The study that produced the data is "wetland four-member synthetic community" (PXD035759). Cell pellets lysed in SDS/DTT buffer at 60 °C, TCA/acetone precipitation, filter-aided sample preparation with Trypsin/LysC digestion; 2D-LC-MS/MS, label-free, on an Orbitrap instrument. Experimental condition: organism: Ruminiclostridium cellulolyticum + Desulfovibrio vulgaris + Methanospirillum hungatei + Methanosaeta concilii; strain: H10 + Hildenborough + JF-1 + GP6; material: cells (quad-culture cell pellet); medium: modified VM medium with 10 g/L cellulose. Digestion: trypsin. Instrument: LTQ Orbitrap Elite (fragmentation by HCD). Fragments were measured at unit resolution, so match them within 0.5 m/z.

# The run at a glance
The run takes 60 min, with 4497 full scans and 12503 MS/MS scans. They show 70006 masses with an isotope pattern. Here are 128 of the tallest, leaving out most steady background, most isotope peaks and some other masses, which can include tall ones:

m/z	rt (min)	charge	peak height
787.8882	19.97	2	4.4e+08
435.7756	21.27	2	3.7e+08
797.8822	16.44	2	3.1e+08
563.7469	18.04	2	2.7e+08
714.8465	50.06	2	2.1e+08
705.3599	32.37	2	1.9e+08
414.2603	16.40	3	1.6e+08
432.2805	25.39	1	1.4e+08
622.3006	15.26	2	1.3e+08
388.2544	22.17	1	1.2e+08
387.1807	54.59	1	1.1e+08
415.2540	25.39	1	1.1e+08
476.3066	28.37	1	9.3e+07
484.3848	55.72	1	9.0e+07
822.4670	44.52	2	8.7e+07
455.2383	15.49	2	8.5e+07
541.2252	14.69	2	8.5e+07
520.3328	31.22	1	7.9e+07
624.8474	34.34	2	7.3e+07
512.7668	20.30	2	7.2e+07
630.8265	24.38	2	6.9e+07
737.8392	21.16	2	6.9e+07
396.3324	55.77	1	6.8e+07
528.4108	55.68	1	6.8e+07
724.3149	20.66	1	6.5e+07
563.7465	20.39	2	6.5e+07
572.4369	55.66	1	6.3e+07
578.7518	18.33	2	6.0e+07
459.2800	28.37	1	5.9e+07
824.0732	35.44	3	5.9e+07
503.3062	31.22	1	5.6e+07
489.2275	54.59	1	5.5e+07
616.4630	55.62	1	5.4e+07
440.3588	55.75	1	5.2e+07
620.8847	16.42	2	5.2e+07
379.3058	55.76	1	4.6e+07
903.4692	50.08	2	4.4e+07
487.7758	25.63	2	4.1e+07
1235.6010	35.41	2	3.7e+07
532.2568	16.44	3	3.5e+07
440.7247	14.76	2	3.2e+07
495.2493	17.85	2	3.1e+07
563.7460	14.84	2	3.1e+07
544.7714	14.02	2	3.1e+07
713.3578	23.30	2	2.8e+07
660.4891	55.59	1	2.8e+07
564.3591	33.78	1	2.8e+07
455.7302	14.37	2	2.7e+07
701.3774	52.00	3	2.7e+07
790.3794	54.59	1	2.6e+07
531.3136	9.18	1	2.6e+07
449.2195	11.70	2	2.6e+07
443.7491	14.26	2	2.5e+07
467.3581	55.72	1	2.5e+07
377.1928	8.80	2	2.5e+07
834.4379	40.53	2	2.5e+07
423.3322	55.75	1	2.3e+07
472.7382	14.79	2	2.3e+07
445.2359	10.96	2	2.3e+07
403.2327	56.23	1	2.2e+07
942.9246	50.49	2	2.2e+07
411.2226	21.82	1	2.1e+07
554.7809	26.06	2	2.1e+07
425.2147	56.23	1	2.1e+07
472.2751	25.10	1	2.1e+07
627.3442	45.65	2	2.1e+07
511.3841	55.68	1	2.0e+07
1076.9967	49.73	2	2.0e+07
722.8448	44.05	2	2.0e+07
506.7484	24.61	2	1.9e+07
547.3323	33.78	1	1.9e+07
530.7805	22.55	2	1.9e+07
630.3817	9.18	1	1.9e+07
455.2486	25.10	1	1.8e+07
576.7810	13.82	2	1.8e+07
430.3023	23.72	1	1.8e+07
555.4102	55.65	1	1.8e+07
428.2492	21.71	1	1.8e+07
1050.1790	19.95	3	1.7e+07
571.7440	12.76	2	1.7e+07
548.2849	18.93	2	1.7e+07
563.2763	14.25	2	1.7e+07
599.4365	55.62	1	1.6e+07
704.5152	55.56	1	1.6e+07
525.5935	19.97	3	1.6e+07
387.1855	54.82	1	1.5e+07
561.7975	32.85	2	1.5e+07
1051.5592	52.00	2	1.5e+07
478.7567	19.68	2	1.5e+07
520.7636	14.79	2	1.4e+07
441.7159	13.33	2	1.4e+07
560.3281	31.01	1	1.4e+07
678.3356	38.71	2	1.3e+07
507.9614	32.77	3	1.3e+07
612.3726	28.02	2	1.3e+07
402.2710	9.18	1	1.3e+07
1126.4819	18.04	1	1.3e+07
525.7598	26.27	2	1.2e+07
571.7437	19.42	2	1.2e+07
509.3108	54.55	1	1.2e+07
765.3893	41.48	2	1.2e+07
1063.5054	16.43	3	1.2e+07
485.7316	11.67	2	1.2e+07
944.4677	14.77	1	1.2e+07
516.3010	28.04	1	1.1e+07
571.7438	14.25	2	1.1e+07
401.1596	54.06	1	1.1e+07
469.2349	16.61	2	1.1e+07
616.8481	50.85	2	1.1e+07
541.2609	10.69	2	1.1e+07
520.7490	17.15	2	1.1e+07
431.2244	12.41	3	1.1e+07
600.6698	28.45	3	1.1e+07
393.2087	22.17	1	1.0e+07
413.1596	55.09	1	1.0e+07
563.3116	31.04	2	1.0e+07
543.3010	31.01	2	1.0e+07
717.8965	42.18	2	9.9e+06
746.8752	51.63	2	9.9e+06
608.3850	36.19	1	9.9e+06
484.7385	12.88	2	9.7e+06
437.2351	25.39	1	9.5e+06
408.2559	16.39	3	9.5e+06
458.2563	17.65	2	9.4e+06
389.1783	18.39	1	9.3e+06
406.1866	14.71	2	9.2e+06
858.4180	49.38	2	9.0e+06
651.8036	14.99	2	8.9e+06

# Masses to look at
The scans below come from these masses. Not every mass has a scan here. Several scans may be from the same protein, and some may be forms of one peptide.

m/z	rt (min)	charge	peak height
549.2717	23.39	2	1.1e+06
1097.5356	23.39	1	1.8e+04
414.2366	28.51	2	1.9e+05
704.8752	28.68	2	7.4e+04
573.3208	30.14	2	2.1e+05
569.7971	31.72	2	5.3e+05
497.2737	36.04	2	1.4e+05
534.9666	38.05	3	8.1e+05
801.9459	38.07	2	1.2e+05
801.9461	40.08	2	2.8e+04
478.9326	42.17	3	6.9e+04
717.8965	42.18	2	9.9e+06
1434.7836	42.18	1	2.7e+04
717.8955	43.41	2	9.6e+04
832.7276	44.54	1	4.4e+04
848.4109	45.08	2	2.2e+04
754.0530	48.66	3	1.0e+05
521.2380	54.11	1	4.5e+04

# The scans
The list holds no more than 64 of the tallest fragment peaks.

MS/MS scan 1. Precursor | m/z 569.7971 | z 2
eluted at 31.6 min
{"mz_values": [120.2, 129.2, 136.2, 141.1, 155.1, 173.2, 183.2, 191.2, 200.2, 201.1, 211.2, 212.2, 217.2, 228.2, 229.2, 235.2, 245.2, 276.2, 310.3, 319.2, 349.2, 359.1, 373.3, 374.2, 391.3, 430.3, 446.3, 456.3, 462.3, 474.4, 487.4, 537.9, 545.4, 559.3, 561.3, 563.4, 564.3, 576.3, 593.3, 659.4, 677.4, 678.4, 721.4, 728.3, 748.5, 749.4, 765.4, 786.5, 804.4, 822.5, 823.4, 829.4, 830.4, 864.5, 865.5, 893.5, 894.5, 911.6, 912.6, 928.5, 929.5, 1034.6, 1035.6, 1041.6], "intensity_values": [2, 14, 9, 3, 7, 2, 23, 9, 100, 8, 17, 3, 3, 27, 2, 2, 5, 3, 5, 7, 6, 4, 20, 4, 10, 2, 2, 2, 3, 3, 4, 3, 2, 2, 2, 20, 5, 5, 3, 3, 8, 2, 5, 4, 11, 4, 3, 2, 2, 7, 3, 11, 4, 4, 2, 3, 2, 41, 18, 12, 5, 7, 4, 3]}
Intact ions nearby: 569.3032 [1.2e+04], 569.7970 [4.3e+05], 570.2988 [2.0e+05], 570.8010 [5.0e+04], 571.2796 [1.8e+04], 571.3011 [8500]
Explained peaks: y2 at 191.2, y3 at 319.2, y5 at 563.4, y6 at 677.4, y7 at 748.5, y8 at 911.6, y8^2+ at 456.3, b2 at 228.2, b3 at 391.3, b4 at 462.3, b5 at 576.3, y2-H2O at 173.2, y5-H2O at 545.4, y6-H2O at 659.4, y8-H2O at 893.5, b2-NH3 at 211.2, b3-H2O at 373.3, b5-NH3 at 559.3, a2 at 200.2, Imm-F at 120.2, Imm-Y at 136.2, y5 isotope at 564.3, y6 isotope at 678.4, y7 isotope at 749.4, y8 isotope at 912.6
Putative peptide: NIYANPFKTA, 0.99

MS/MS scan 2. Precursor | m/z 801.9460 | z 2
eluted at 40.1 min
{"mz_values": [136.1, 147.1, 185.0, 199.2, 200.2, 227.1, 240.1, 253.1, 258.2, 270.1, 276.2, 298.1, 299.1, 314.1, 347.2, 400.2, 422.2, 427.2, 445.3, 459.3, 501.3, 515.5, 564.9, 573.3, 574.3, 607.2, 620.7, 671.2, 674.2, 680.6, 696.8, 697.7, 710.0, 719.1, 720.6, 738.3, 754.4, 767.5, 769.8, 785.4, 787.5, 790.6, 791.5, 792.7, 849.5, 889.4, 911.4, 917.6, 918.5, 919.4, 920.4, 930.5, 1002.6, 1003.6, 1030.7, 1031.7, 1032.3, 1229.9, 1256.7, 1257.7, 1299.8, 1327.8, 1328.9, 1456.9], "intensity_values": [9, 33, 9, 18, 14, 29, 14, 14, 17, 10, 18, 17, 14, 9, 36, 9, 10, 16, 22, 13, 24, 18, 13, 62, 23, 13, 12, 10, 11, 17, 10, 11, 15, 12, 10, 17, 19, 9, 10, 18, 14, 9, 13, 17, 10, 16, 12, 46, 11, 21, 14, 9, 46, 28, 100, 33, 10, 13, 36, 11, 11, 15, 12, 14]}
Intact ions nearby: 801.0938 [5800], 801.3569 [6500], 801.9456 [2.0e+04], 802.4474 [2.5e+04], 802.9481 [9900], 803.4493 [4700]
Explained peaks: y1 at 147.1, y2 at 276.2, y3 at 347.2, y5 at 573.3, y7 at 849.5, b2 at 270.1, b7 at 754.4, b8 at 917.6, b9 at 1030.7, b11 at 1256.7, b12 at 1327.8, b13 at 1456.9, y2-H2O at 258.2, y8-NH3 at 889.4, b2-NH3 at 253.1, a12 at 1299.8, y4-NH3 or b8^2+ at 459.3, Imm-Y at 136.1, y5 isotope at 574.3, b8 isotope at 918.5, b9 isotope at 1031.7, b11 isotope at 1257.7, b12 isotope at 1328.9
Putative peptide: IRLNSIGYLPEAEK, 0.99

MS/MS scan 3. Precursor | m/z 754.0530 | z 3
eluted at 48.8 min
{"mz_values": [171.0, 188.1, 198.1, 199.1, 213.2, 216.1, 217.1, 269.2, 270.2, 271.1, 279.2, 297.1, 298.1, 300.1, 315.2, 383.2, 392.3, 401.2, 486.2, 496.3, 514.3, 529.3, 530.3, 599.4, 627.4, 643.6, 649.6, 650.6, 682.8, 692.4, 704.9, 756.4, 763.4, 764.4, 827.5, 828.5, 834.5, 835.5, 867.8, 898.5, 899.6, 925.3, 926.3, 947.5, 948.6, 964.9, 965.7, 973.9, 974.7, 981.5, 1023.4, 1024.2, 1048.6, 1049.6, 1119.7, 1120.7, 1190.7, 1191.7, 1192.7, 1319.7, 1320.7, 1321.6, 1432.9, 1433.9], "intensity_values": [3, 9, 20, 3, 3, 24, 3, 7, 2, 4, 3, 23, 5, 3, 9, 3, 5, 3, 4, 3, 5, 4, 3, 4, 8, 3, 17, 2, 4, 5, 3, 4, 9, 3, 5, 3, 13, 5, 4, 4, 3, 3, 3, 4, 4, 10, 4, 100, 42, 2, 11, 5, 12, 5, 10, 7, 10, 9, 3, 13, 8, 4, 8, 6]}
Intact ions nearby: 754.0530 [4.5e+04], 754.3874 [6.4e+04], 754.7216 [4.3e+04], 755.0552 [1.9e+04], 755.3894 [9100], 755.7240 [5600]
Explained peaks: y4 at 392.3, y5 at 529.3, y6 at 692.4, y7 at 763.4, y8 at 834.5, y9 at 947.5, y10 at 1048.6, y11 at 1119.7, y12 at 1190.7, y13 at 1319.7, y14 at 1432.9, y17^2+ at 867.8, y18^2+ at 925.3, y19^2+ at 973.9, y19^3+ at 649.6, y20^2+ at 1023.4, b2 at 216.1, b3 at 315.2, b2-H2O at 198.1, b14-H2O^2+ at 704.9, a2 at 188.1, y19-H2O^2+ or y19-NH3^2+ at 964.9, y8 isotope at 835.5, y10 isotope at 1049.6, y11 isotope at 1120.7, y12 isotope at 1191.7, y13 isotope at 1320.7, y14 isotope at 1433.9
Putative peptide: NTVPDSTLLEAATLAAYHSSAK, 0.99

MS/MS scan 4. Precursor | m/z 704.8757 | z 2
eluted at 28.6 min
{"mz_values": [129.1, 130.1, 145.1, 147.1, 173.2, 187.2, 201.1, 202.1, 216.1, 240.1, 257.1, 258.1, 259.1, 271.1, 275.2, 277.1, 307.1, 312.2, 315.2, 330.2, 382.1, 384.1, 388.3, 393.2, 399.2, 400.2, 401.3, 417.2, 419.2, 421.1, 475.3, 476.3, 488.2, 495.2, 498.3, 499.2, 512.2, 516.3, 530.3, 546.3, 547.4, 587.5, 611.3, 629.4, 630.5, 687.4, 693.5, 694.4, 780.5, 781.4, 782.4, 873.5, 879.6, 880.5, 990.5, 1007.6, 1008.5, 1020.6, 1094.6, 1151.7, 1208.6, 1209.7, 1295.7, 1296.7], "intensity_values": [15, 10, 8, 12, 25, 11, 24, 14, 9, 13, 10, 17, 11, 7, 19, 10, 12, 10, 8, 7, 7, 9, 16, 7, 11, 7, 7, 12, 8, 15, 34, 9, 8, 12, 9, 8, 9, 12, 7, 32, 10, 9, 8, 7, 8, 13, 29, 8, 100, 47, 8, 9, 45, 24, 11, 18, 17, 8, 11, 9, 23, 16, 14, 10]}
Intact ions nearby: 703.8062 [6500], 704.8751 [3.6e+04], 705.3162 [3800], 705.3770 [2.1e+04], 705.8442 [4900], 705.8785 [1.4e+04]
Explained peaks: y1 at 147.1, y2 at 275.2, y3 at 388.3, y4 at 475.3, y5 at 546.3, y6 at 693.5, y7 at 780.5, y8 at 879.6, y9 at 1007.6, y10 at 1094.6, y11 at 1151.7, y12 at 1208.6, y13 at 1295.7, b2 at 201.1, b3 at 258.1, b4 at 315.2, b6 at 530.3, b7 at 629.4, y1-H2O at 129.1, y2-H2O at 257.1, y9-NH3 at 990.5, b3-H2O at 240.1, b5-H2O at 384.1, b6-H2O at 512.2, b7-H2O at 611.3, a2 at 173.2, y4 isotope at 476.3, y5 isotope at 547.4, y6 isotope at 694.4, y7 isotope at 781.4, y8 isotope at 880.5, y12 isotope at 1209.7, y13 isotope at 1296.7
Putative peptide: LSGGSQVSFASLQK, 0.99

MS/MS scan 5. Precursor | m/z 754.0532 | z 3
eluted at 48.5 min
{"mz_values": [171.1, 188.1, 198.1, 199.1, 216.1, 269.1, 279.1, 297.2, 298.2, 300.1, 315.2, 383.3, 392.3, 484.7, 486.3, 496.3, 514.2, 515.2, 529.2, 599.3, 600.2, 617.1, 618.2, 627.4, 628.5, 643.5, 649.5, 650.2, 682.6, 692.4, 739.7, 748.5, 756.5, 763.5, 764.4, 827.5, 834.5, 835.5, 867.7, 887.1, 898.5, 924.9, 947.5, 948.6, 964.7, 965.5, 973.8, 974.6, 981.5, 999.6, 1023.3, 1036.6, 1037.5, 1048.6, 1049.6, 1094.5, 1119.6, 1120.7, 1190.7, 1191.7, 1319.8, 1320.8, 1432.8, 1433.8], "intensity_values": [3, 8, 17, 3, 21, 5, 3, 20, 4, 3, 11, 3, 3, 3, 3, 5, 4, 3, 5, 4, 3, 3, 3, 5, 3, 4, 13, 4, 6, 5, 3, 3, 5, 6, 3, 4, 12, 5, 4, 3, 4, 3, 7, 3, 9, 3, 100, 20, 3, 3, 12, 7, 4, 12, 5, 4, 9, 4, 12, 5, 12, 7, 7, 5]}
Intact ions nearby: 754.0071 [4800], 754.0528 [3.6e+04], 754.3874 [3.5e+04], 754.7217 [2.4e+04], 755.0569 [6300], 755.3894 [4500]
Same precursor as scan 3 and at about the same time. Recurring here: that scan's y12, y13, y14, y17^2+, y18^2+, y19^2+, y19^3+ and y20^2+.
Explained peaks: y4 at 392.3, y5 at 529.2, y6 at 692.4, y7 at 763.5, y8 at 834.5, y9 at 947.5, y10 at 1048.6, y11 at 1119.6, y12 at 1190.7, y13 at 1319.8, y14 at 1432.8, y17^2+ at 867.7, y18^2+ at 924.9, y19^2+ at 973.8, y19^3+ at 649.5, y20^2+ at 1023.3, b2 at 216.1, b3 at 315.2, y19-H2O^2+ at 964.7, b2-H2O at 198.1, b3-H2O at 297.2, a2 at 188.1, y7 isotope at 764.4, y8 isotope at 835.5, y9 isotope at 948.6, y10 isotope at 1049.6, y11 isotope at 1120.7, y12 isotope at 1191.7, y13 isotope at 1320.8, y14 isotope at 1433.8
Putative peptide: NTVPDSTLLEAATLAAYHSSAK, 0.99

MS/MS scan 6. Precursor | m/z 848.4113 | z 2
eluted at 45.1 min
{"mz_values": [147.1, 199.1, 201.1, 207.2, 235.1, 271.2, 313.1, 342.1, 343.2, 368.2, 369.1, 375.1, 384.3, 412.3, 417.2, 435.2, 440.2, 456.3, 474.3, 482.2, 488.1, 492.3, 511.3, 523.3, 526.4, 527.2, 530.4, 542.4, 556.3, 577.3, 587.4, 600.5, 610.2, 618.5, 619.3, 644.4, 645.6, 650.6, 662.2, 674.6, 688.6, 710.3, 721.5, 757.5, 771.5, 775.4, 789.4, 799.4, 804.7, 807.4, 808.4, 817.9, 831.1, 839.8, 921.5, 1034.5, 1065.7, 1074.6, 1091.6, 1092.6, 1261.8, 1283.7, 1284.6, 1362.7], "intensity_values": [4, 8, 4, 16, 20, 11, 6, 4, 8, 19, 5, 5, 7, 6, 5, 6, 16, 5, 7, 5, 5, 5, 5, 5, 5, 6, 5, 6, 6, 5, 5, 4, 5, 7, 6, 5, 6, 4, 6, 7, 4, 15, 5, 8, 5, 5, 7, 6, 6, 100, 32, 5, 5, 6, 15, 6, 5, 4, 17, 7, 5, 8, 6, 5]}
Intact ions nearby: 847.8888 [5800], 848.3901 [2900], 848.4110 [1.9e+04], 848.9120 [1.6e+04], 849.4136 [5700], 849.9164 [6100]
Explained peaks: y2 at 271.2, y3 at 368.2, y4 at 482.2, y6 at 710.3, y7 at 807.4, y8 at 921.5, y9 at 1034.5, y10 at 1091.6, y13 at 1362.7, b2 at 235.1, b4 at 435.2, b5 at 492.3, b8 at 775.4, y7-H2O at 789.4, y10-NH3 at 1074.6, b4-H2O at 417.2, b5-H2O at 474.3, b6-H2O at 587.4, b7-H2O at 644.4, b8-H2O at 757.5, b11-H2O at 1065.7, a2 at 207.2, a6 at 577.3, y3 isotope at 369.1, y7 isotope at 808.4, y10 isotope at 1092.6
Putative peptide: SFVTGLGLNPPMNPHD, 0.99

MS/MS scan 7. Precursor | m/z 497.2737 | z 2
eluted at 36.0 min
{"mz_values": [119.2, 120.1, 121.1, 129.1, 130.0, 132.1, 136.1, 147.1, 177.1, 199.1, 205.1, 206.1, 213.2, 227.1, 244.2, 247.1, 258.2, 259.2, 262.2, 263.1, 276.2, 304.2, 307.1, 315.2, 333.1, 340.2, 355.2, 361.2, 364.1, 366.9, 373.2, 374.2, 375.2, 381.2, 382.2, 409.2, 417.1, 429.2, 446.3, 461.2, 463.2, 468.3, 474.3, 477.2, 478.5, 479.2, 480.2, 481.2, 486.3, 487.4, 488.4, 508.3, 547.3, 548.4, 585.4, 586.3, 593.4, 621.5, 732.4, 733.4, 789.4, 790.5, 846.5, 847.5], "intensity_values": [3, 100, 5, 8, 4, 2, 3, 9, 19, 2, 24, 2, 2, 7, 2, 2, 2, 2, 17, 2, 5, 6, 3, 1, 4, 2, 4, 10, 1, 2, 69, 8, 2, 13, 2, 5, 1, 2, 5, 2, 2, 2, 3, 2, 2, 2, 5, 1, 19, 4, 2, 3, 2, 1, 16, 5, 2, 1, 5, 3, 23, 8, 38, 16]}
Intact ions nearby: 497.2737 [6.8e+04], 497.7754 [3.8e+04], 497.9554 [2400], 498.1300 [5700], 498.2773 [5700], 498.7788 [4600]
Explained peaks: y1 at 147.1, y2 at 276.2, y3 at 373.2, y4 at 486.3, y5 at 585.4, y6 at 732.4, y7 at 789.4, y8 at 846.5, b2 at 205.1, b3 at 262.2, b4 at 409.2, b5 at 508.3, y1-H2O at 129.1, y2-H2O at 258.2, y3-H2O at 355.2, a2 at 177.1, a4 at 381.2, y3 isotope at 374.2, y4 isotope at 487.4, y5 isotope at 586.3, y7 isotope at 790.5
Putative peptide: FGGFVLPEK, 0.99

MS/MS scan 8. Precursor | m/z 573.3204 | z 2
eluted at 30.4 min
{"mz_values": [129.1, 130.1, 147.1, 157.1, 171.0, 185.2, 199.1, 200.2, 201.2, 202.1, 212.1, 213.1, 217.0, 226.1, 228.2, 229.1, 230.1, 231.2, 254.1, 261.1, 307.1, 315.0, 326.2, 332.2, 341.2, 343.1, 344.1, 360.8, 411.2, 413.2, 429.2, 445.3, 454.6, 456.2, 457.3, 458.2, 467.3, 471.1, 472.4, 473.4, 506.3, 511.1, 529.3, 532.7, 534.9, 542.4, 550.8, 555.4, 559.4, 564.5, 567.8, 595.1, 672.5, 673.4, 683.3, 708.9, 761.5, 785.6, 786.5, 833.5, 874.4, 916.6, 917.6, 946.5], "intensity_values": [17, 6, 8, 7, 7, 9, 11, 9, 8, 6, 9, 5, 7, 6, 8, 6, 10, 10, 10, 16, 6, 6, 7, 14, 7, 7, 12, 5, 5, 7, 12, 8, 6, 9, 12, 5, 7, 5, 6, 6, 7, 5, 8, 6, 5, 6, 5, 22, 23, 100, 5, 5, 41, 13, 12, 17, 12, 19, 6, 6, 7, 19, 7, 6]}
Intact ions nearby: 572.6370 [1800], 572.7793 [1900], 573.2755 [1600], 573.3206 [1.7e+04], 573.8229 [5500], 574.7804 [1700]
Explained peaks: y1 at 147.1, y2 at 261.1, y3 at 332.2, y4 at 445.3, y5 at 559.4, y6 at 672.5, y7 at 785.6, y8 at 916.6, b2 at 230.1, y1-H2O at 129.1, y5-NH3 at 542.4, b2-H2O at 212.1, b3-NH3 at 344.1, b4-H2O at 456.2, b4-NH3 at 457.3, b6-H2O at 683.3, parent-H2O^2+ at 564.5, y6 isotope at 673.4, y8 isotope at 917.6
Putative peptide: QTMILNIANK, 0.99

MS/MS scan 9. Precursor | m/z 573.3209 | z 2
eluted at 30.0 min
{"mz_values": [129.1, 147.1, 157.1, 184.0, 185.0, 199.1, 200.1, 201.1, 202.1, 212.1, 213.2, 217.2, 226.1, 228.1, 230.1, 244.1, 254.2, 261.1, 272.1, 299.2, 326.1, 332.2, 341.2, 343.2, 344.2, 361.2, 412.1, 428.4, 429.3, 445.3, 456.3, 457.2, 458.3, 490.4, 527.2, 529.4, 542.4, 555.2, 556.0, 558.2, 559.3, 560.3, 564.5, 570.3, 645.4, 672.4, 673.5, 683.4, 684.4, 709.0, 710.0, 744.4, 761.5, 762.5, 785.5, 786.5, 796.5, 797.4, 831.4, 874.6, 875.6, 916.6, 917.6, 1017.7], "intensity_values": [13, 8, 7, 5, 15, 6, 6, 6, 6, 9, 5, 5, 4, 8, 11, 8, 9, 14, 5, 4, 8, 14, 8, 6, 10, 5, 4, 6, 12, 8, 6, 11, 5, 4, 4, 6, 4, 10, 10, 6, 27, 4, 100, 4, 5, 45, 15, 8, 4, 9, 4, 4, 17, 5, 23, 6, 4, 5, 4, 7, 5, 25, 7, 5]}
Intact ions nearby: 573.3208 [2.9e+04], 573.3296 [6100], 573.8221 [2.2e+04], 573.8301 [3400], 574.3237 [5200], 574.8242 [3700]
The same precursor as scan 8 and at about the same time. The peaks in common include that scan's y1, y2, y3, y4, y5, y6, y7 and y8.
Explained peaks: y1 at 147.1, y2 at 261.1, y3 at 332.2, y4 at 445.3, y5 at 559.3, y6 at 672.4, y7 at 785.5, y8 at 916.6, y9 at 1017.7, b2 at 230.1, b3 at 361.2, y1-H2O at 129.1, y2-NH3 at 244.1, y5-NH3 at 542.4, b2-H2O at 212.1, b3-H2O at 343.2, b3-NH3 at 344.2, b4-H2O at 456.3, b4-NH3 at 457.2, b5-NH3 at 570.3, b6-H2O at 683.4, b7-H2O at 796.5, b7-NH3 at 797.4, parent-H2O^2+ at 564.5, b4-NH3 isotope at 458.3, y5 isotope at 560.3, y6 isotope at 673.5, y8 isotope at 917.6
Putative peptide: QTMILNIANK, 0.99

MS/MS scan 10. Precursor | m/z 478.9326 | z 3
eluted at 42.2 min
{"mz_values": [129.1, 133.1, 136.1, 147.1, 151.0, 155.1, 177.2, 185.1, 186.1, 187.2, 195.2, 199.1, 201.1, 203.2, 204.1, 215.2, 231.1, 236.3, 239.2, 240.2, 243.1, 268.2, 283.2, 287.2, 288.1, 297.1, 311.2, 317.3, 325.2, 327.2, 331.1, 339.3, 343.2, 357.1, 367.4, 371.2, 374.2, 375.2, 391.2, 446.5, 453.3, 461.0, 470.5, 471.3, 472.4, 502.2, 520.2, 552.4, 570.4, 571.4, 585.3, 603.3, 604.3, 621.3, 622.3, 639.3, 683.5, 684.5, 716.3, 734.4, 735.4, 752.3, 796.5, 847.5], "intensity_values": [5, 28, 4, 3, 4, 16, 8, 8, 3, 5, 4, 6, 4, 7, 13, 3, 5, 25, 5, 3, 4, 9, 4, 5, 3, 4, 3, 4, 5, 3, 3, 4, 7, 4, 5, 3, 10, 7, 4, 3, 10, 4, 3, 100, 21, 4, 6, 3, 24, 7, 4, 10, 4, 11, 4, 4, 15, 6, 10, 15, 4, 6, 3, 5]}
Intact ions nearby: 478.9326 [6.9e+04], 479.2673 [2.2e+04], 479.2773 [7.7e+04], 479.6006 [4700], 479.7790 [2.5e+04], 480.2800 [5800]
Explained peaks: y1 at 147.1, y2 at 204.1, y3 at 317.3, y4 at 374.2, y5 at 471.3, y5^2+ at 236.3, y6 at 570.4, y7 at 683.5, y8 at 796.5, y12^2+ at 603.3, b2 at 231.1, b6 at 639.3, b7 at 752.3, y1-H2O at 129.1, y5-H2O at 453.3, y6-H2O at 552.4, b5-H2O at 520.2, b6-H2O at 621.3, b7-H2O at 734.4, a2 at 203.2, Imm-Y at 136.1, y5 isotope at 472.4, y6 isotope at 571.4, b6-H2O isotope at 622.3, y7 isotope at 684.5, b7-H2O isotope at 735.4
Putative peptide: TEGSYTLLVPGIGK, 0.99

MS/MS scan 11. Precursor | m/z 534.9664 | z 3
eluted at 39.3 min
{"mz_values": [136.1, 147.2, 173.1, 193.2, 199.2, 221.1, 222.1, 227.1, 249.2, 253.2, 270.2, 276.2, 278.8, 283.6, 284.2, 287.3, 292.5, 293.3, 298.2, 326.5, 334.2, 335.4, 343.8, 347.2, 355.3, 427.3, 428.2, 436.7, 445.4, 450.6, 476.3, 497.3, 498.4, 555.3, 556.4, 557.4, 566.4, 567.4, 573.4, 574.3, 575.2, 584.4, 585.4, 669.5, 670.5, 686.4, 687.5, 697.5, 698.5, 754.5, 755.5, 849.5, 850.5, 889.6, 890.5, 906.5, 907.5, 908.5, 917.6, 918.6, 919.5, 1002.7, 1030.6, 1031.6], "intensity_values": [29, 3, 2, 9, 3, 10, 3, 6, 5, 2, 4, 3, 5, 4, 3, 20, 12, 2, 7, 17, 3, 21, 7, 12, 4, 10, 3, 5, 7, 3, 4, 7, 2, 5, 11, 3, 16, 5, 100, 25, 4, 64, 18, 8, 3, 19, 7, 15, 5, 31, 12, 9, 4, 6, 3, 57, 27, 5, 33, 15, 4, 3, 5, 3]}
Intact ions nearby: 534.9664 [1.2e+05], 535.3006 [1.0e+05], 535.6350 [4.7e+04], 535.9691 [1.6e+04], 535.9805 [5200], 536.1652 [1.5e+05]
Same neutral mass as scan 2, at another charge. Shared peaks include that scan's b7, b8, b9, y1, y2, y3, y5 and y7.
Explained peaks: y1 at 147.2, y2 at 276.2, y3 at 347.2, y4 at 476.3, y5 at 573.4, y5^2+ at 287.3, y6 at 686.4, y6^2+ at 343.8, y7 at 849.5, y8 at 906.5, b2 at 270.2, b4 at 497.3, b4^2+ at 249.2, b5 at 584.4, b6 at 697.5, b7 at 754.5, b8 at 917.6, b9 at 1030.6, b2-NH3 at 253.2, b5-H2O at 566.4, a3 at 355.3, a5 or y5-NH3 at 556.4, a6 or y6-NH3 at 669.5, Imm-Y at 136.1, b4 isotope at 498.4, y5 isotope at 574.3, b5 isotope at 585.4, y6 isotope at 687.5, b6 isotope at 698.5, b7 isotope at 755.5, y7 isotope at 850.5, y8 isotope at 907.5, b8 isotope at 918.6, b9 isotope at 1031.6
Putative peptide: IRLNSIGYLPEAEK, 0.99

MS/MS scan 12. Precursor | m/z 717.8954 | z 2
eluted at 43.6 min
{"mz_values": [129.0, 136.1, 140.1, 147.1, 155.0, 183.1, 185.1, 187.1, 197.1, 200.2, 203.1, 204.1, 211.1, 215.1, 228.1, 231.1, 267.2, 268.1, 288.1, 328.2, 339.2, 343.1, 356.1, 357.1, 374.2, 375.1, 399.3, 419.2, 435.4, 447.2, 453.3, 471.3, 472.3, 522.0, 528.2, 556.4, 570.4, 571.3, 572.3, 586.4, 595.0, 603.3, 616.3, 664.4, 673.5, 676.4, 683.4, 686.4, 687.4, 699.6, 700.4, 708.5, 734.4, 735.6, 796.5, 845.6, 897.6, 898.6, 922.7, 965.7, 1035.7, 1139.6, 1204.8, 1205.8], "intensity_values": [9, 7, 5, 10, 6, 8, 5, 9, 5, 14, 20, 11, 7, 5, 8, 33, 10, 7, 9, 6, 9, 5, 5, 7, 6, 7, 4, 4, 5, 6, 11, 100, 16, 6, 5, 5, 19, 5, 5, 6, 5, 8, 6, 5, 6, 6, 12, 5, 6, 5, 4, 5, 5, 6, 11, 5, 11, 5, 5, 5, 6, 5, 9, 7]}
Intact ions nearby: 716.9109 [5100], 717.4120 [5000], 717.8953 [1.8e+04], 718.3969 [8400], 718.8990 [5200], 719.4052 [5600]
The same neutral mass as scan 10, in a different charge state. Shared peaks include that scan's y1, y2, y4, y5, y6, y7, y8 and y12^2+.
Explained peaks: y1 at 147.1, y2 at 204.1, y4 at 374.2, y5 at 471.3, y6 at 570.4, y7 at 683.4, y8 at 796.5, y9 at 897.6, y12 at 1204.8, y12^2+ at 603.3, b2 at 231.1, b3 at 288.1, b4 at 375.1, y1-H2O at 129.0, y2-NH3 at 187.1, y4-H2O at 356.1, y5-H2O at 453.3, b4-H2O at 357.1, b7-H2O at 734.4, a2 at 203.1, Imm-Y at 136.1, y5 isotope at 472.3, y6 isotope at 571.3, y9 isotope at 898.6, y12 isotope at 1205.8
Putative peptide: TEGSYTLLVPGIGK, 0.99

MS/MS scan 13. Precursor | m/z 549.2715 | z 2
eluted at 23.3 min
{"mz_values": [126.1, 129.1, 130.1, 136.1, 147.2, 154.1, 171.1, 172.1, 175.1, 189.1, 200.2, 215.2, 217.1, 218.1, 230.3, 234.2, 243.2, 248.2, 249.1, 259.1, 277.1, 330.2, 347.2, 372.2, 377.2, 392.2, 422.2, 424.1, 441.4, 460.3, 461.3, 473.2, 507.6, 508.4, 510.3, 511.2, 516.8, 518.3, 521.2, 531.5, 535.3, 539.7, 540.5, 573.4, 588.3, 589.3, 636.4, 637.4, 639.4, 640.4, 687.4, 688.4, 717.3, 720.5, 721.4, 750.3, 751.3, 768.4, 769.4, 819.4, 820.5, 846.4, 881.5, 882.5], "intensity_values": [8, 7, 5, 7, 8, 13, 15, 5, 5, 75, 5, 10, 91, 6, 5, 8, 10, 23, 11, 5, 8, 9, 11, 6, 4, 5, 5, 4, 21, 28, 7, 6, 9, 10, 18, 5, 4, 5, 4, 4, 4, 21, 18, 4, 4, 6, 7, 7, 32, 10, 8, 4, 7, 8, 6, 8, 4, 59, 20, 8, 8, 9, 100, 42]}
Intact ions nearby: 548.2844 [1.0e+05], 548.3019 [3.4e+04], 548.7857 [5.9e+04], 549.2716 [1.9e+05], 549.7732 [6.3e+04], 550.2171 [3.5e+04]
Explained peaks: y1 at 147.2, y2 at 248.2, y3 at 347.2, y4 at 510.3, y5 at 639.4, y6 at 768.4, y7 at 881.5, b2 at 217.1, b3 at 330.2, b5 at 588.3, y1-H2O at 129.1, y6-H2O at 750.3, a2 at 189.1, y7^2+ or b4-H2O at 441.4, Imm-Y at 136.1, y4 isotope at 511.2, y5 isotope at 640.4, y6 isotope at 769.4, y7 isotope at 882.5
Putative peptide: SELEEYVTK, 0.99

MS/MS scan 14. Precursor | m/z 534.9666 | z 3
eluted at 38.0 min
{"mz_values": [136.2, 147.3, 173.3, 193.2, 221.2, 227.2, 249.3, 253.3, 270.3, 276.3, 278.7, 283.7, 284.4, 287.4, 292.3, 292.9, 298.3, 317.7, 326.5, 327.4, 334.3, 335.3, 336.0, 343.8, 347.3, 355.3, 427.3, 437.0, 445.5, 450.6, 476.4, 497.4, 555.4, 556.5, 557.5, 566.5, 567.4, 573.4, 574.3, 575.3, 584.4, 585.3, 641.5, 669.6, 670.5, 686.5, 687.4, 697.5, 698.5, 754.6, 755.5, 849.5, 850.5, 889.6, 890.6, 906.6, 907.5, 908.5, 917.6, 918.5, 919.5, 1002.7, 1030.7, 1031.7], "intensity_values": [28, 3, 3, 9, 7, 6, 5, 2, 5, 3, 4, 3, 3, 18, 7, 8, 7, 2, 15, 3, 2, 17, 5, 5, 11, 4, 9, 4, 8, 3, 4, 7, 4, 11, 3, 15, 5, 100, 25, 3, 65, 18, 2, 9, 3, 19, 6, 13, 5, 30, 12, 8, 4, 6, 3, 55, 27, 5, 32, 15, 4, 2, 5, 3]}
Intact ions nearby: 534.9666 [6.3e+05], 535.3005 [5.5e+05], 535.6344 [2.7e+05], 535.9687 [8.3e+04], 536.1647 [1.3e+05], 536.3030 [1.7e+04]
Same neutral mass as scan 2, in a different charge state, but 2 min earlier. The peaks in common include scan 2's b7, b8, b9, y1, y2, y3, y5 and y7.
Explained peaks: y1 at 147.3, y2 at 276.3, y3 at 347.3, y4 at 476.4, y5 at 573.4, y5^2+ at 287.4, y6 at 686.5, y6^2+ at 343.8, y7 at 849.5, y8 at 906.6, b2 at 270.3, b4 at 497.4, b4^2+ at 249.3, b5 at 584.4, b5^2+ at 292.9, b6 at 697.5, b7 at 754.6, b8 at 917.6, b9 at 1030.7, b2-NH3 at 253.3, b5-H2O at 566.5, a3 at 355.3, a6 at 669.6, Imm-Y at 136.2, y5 isotope at 574.3, b5 isotope at 585.3, y6 isotope at 687.4, b6 isotope at 698.5, b7 isotope at 755.5, y7 isotope at 850.5, y8 isotope at 907.5, b8 isotope at 918.5, b9 isotope at 1031.7
Putative peptide: IRLNSIGYLPEAEK, 0.99

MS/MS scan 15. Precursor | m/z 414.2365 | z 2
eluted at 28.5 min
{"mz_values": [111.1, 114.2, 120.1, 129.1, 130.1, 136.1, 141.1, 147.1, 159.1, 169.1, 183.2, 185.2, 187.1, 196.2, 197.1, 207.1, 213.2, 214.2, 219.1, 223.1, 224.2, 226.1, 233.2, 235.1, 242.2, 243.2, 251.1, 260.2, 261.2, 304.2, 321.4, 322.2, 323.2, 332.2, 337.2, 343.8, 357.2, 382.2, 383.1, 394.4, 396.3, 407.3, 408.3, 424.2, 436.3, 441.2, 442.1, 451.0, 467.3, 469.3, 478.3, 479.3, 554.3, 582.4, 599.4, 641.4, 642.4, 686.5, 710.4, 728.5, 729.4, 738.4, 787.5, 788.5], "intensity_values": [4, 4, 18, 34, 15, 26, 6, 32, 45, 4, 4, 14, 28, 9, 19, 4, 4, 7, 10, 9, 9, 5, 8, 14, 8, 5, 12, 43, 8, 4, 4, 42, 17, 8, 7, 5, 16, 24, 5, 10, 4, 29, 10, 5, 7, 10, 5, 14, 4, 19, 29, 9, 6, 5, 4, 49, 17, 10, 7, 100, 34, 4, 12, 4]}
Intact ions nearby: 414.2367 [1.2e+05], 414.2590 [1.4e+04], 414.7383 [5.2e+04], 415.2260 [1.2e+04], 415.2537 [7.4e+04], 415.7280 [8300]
Explained peaks: y1 at 147.1, y2 at 260.2, y3 at 407.3, y4 at 478.3, y5 at 641.4, y5^2+ at 321.4, y6 at 728.5, b2 at 187.1, y1-H2O at 129.1, y2-H2O at 242.2, y6-H2O at 710.4, b2-H2O at 169.1, b3-H2O at 332.2, a2 at 159.1, a3 at 322.2, Imm-F at 120.1, Imm-Y at 136.1, y3 isotope at 408.3, y4 isotope at 479.3, y5 isotope at 642.4, y6 isotope at 729.4
Putative peptide: VSYAFLK, 0.99

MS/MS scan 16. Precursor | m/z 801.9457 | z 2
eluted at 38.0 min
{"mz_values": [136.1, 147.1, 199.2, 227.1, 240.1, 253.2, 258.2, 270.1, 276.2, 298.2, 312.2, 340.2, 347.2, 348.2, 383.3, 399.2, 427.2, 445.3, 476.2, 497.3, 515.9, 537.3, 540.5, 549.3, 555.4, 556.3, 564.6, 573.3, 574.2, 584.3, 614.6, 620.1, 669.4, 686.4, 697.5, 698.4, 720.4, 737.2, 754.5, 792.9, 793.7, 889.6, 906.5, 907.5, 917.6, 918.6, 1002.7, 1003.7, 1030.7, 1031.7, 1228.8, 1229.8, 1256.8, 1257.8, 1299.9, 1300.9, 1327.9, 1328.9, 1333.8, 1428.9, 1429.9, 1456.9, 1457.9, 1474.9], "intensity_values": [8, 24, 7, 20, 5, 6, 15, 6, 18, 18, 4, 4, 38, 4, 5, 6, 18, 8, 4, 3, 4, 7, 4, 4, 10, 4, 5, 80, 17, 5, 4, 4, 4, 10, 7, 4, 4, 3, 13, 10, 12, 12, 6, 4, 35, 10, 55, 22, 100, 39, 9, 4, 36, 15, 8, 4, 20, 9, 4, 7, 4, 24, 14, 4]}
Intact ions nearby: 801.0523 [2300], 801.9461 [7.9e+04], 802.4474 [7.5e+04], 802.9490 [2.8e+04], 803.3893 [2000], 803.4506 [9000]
Same neutral mass as scan 11, in a different charge state. Shared peaks include scan 11's b9, y1, y2, y3, y4, y5, y6 and y8.
Explained peaks: y1 at 147.1, y2 at 276.2, y3 at 347.2, y4 at 476.2, y5 at 573.3, y6 at 686.4, y8 at 906.5, y12 at 1333.8, b2 at 270.1, b3 at 383.3, b4 at 497.3, b5 at 584.3, b6 at 697.5, b7 at 754.5, b8 at 917.6, b9 at 1030.7, b9^2+ at 515.9, b11 at 1256.8, b12 at 1327.9, b13 at 1456.9, y2-H2O at 258.2, y5-H2O at 555.4, b2-NH3 at 253.2, a8 at 889.6, a11 at 1228.8, a12 at 1299.9, a13 at 1428.9, parent-H2O^2+ at 792.9, Imm-Y at 136.1, y5 isotope at 574.2, y8 isotope at 907.5, b8 isotope at 918.6, b9 isotope at 1031.7, b11 isotope at 1257.8, b12 isotope at 1328.9, b13 isotope at 1457.9
Putative peptide: IRLNSIGYLPEAEK, 0.99

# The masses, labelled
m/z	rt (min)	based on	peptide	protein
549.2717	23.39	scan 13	SELEEYVTK	thrS
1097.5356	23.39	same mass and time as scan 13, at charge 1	SELEEYVTK	thrS
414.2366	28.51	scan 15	VSYAFLK	cellulase (B8I7X6)
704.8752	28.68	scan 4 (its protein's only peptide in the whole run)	LSGGSQVSFASLQK	Uncharacterized protein (Q72AW0) (rests on one peptide)
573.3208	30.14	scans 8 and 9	QTMILNIANK	cellulase (B8I7X6)
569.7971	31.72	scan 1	NIYANPFKTA	cellulase (B8I7X6)
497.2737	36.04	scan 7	FGGFVLPEK	cellulase (B8I7X6)
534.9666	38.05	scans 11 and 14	IRLNSIGYLPEAEK	cellulase (B8I7X6)
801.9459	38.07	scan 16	IRLNSIGYLPEAEK	cellulase (B8I7X6)
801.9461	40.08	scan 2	IRLNSIGYLPEAEK	cellulase (B8I7X6)
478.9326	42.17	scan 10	TEGSYTLLVPGIGK	cellulase (B8I7X6)
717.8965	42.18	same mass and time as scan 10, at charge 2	TEGSYTLLVPGIGK	cellulase (B8I7X6)
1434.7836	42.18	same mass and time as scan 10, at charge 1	TEGSYTLLVPGIGK	cellulase (B8I7X6)
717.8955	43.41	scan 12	TEGSYTLLVPGIGK	cellulase (B8I7X6)
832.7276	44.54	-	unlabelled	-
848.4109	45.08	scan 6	SFVTGLGLNPPMNPHD	cellulase (B8I7X6)
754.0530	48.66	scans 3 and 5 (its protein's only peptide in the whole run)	NTVPDSTLLEAATLAAYHSSAK	rqcH (rests on one peptide)
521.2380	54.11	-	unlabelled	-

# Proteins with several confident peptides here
- Scans 1, 2, 6, 7, 8, 9, 10, 11, 12, 14, 15 and 16: 7 peptides of cellulase (Ccel_0755, B8I7X6). These scans cover residues 56-69, 117-130, 139-148, 278-286, 332-338, 467-476 and 503-518 of its 646 residues.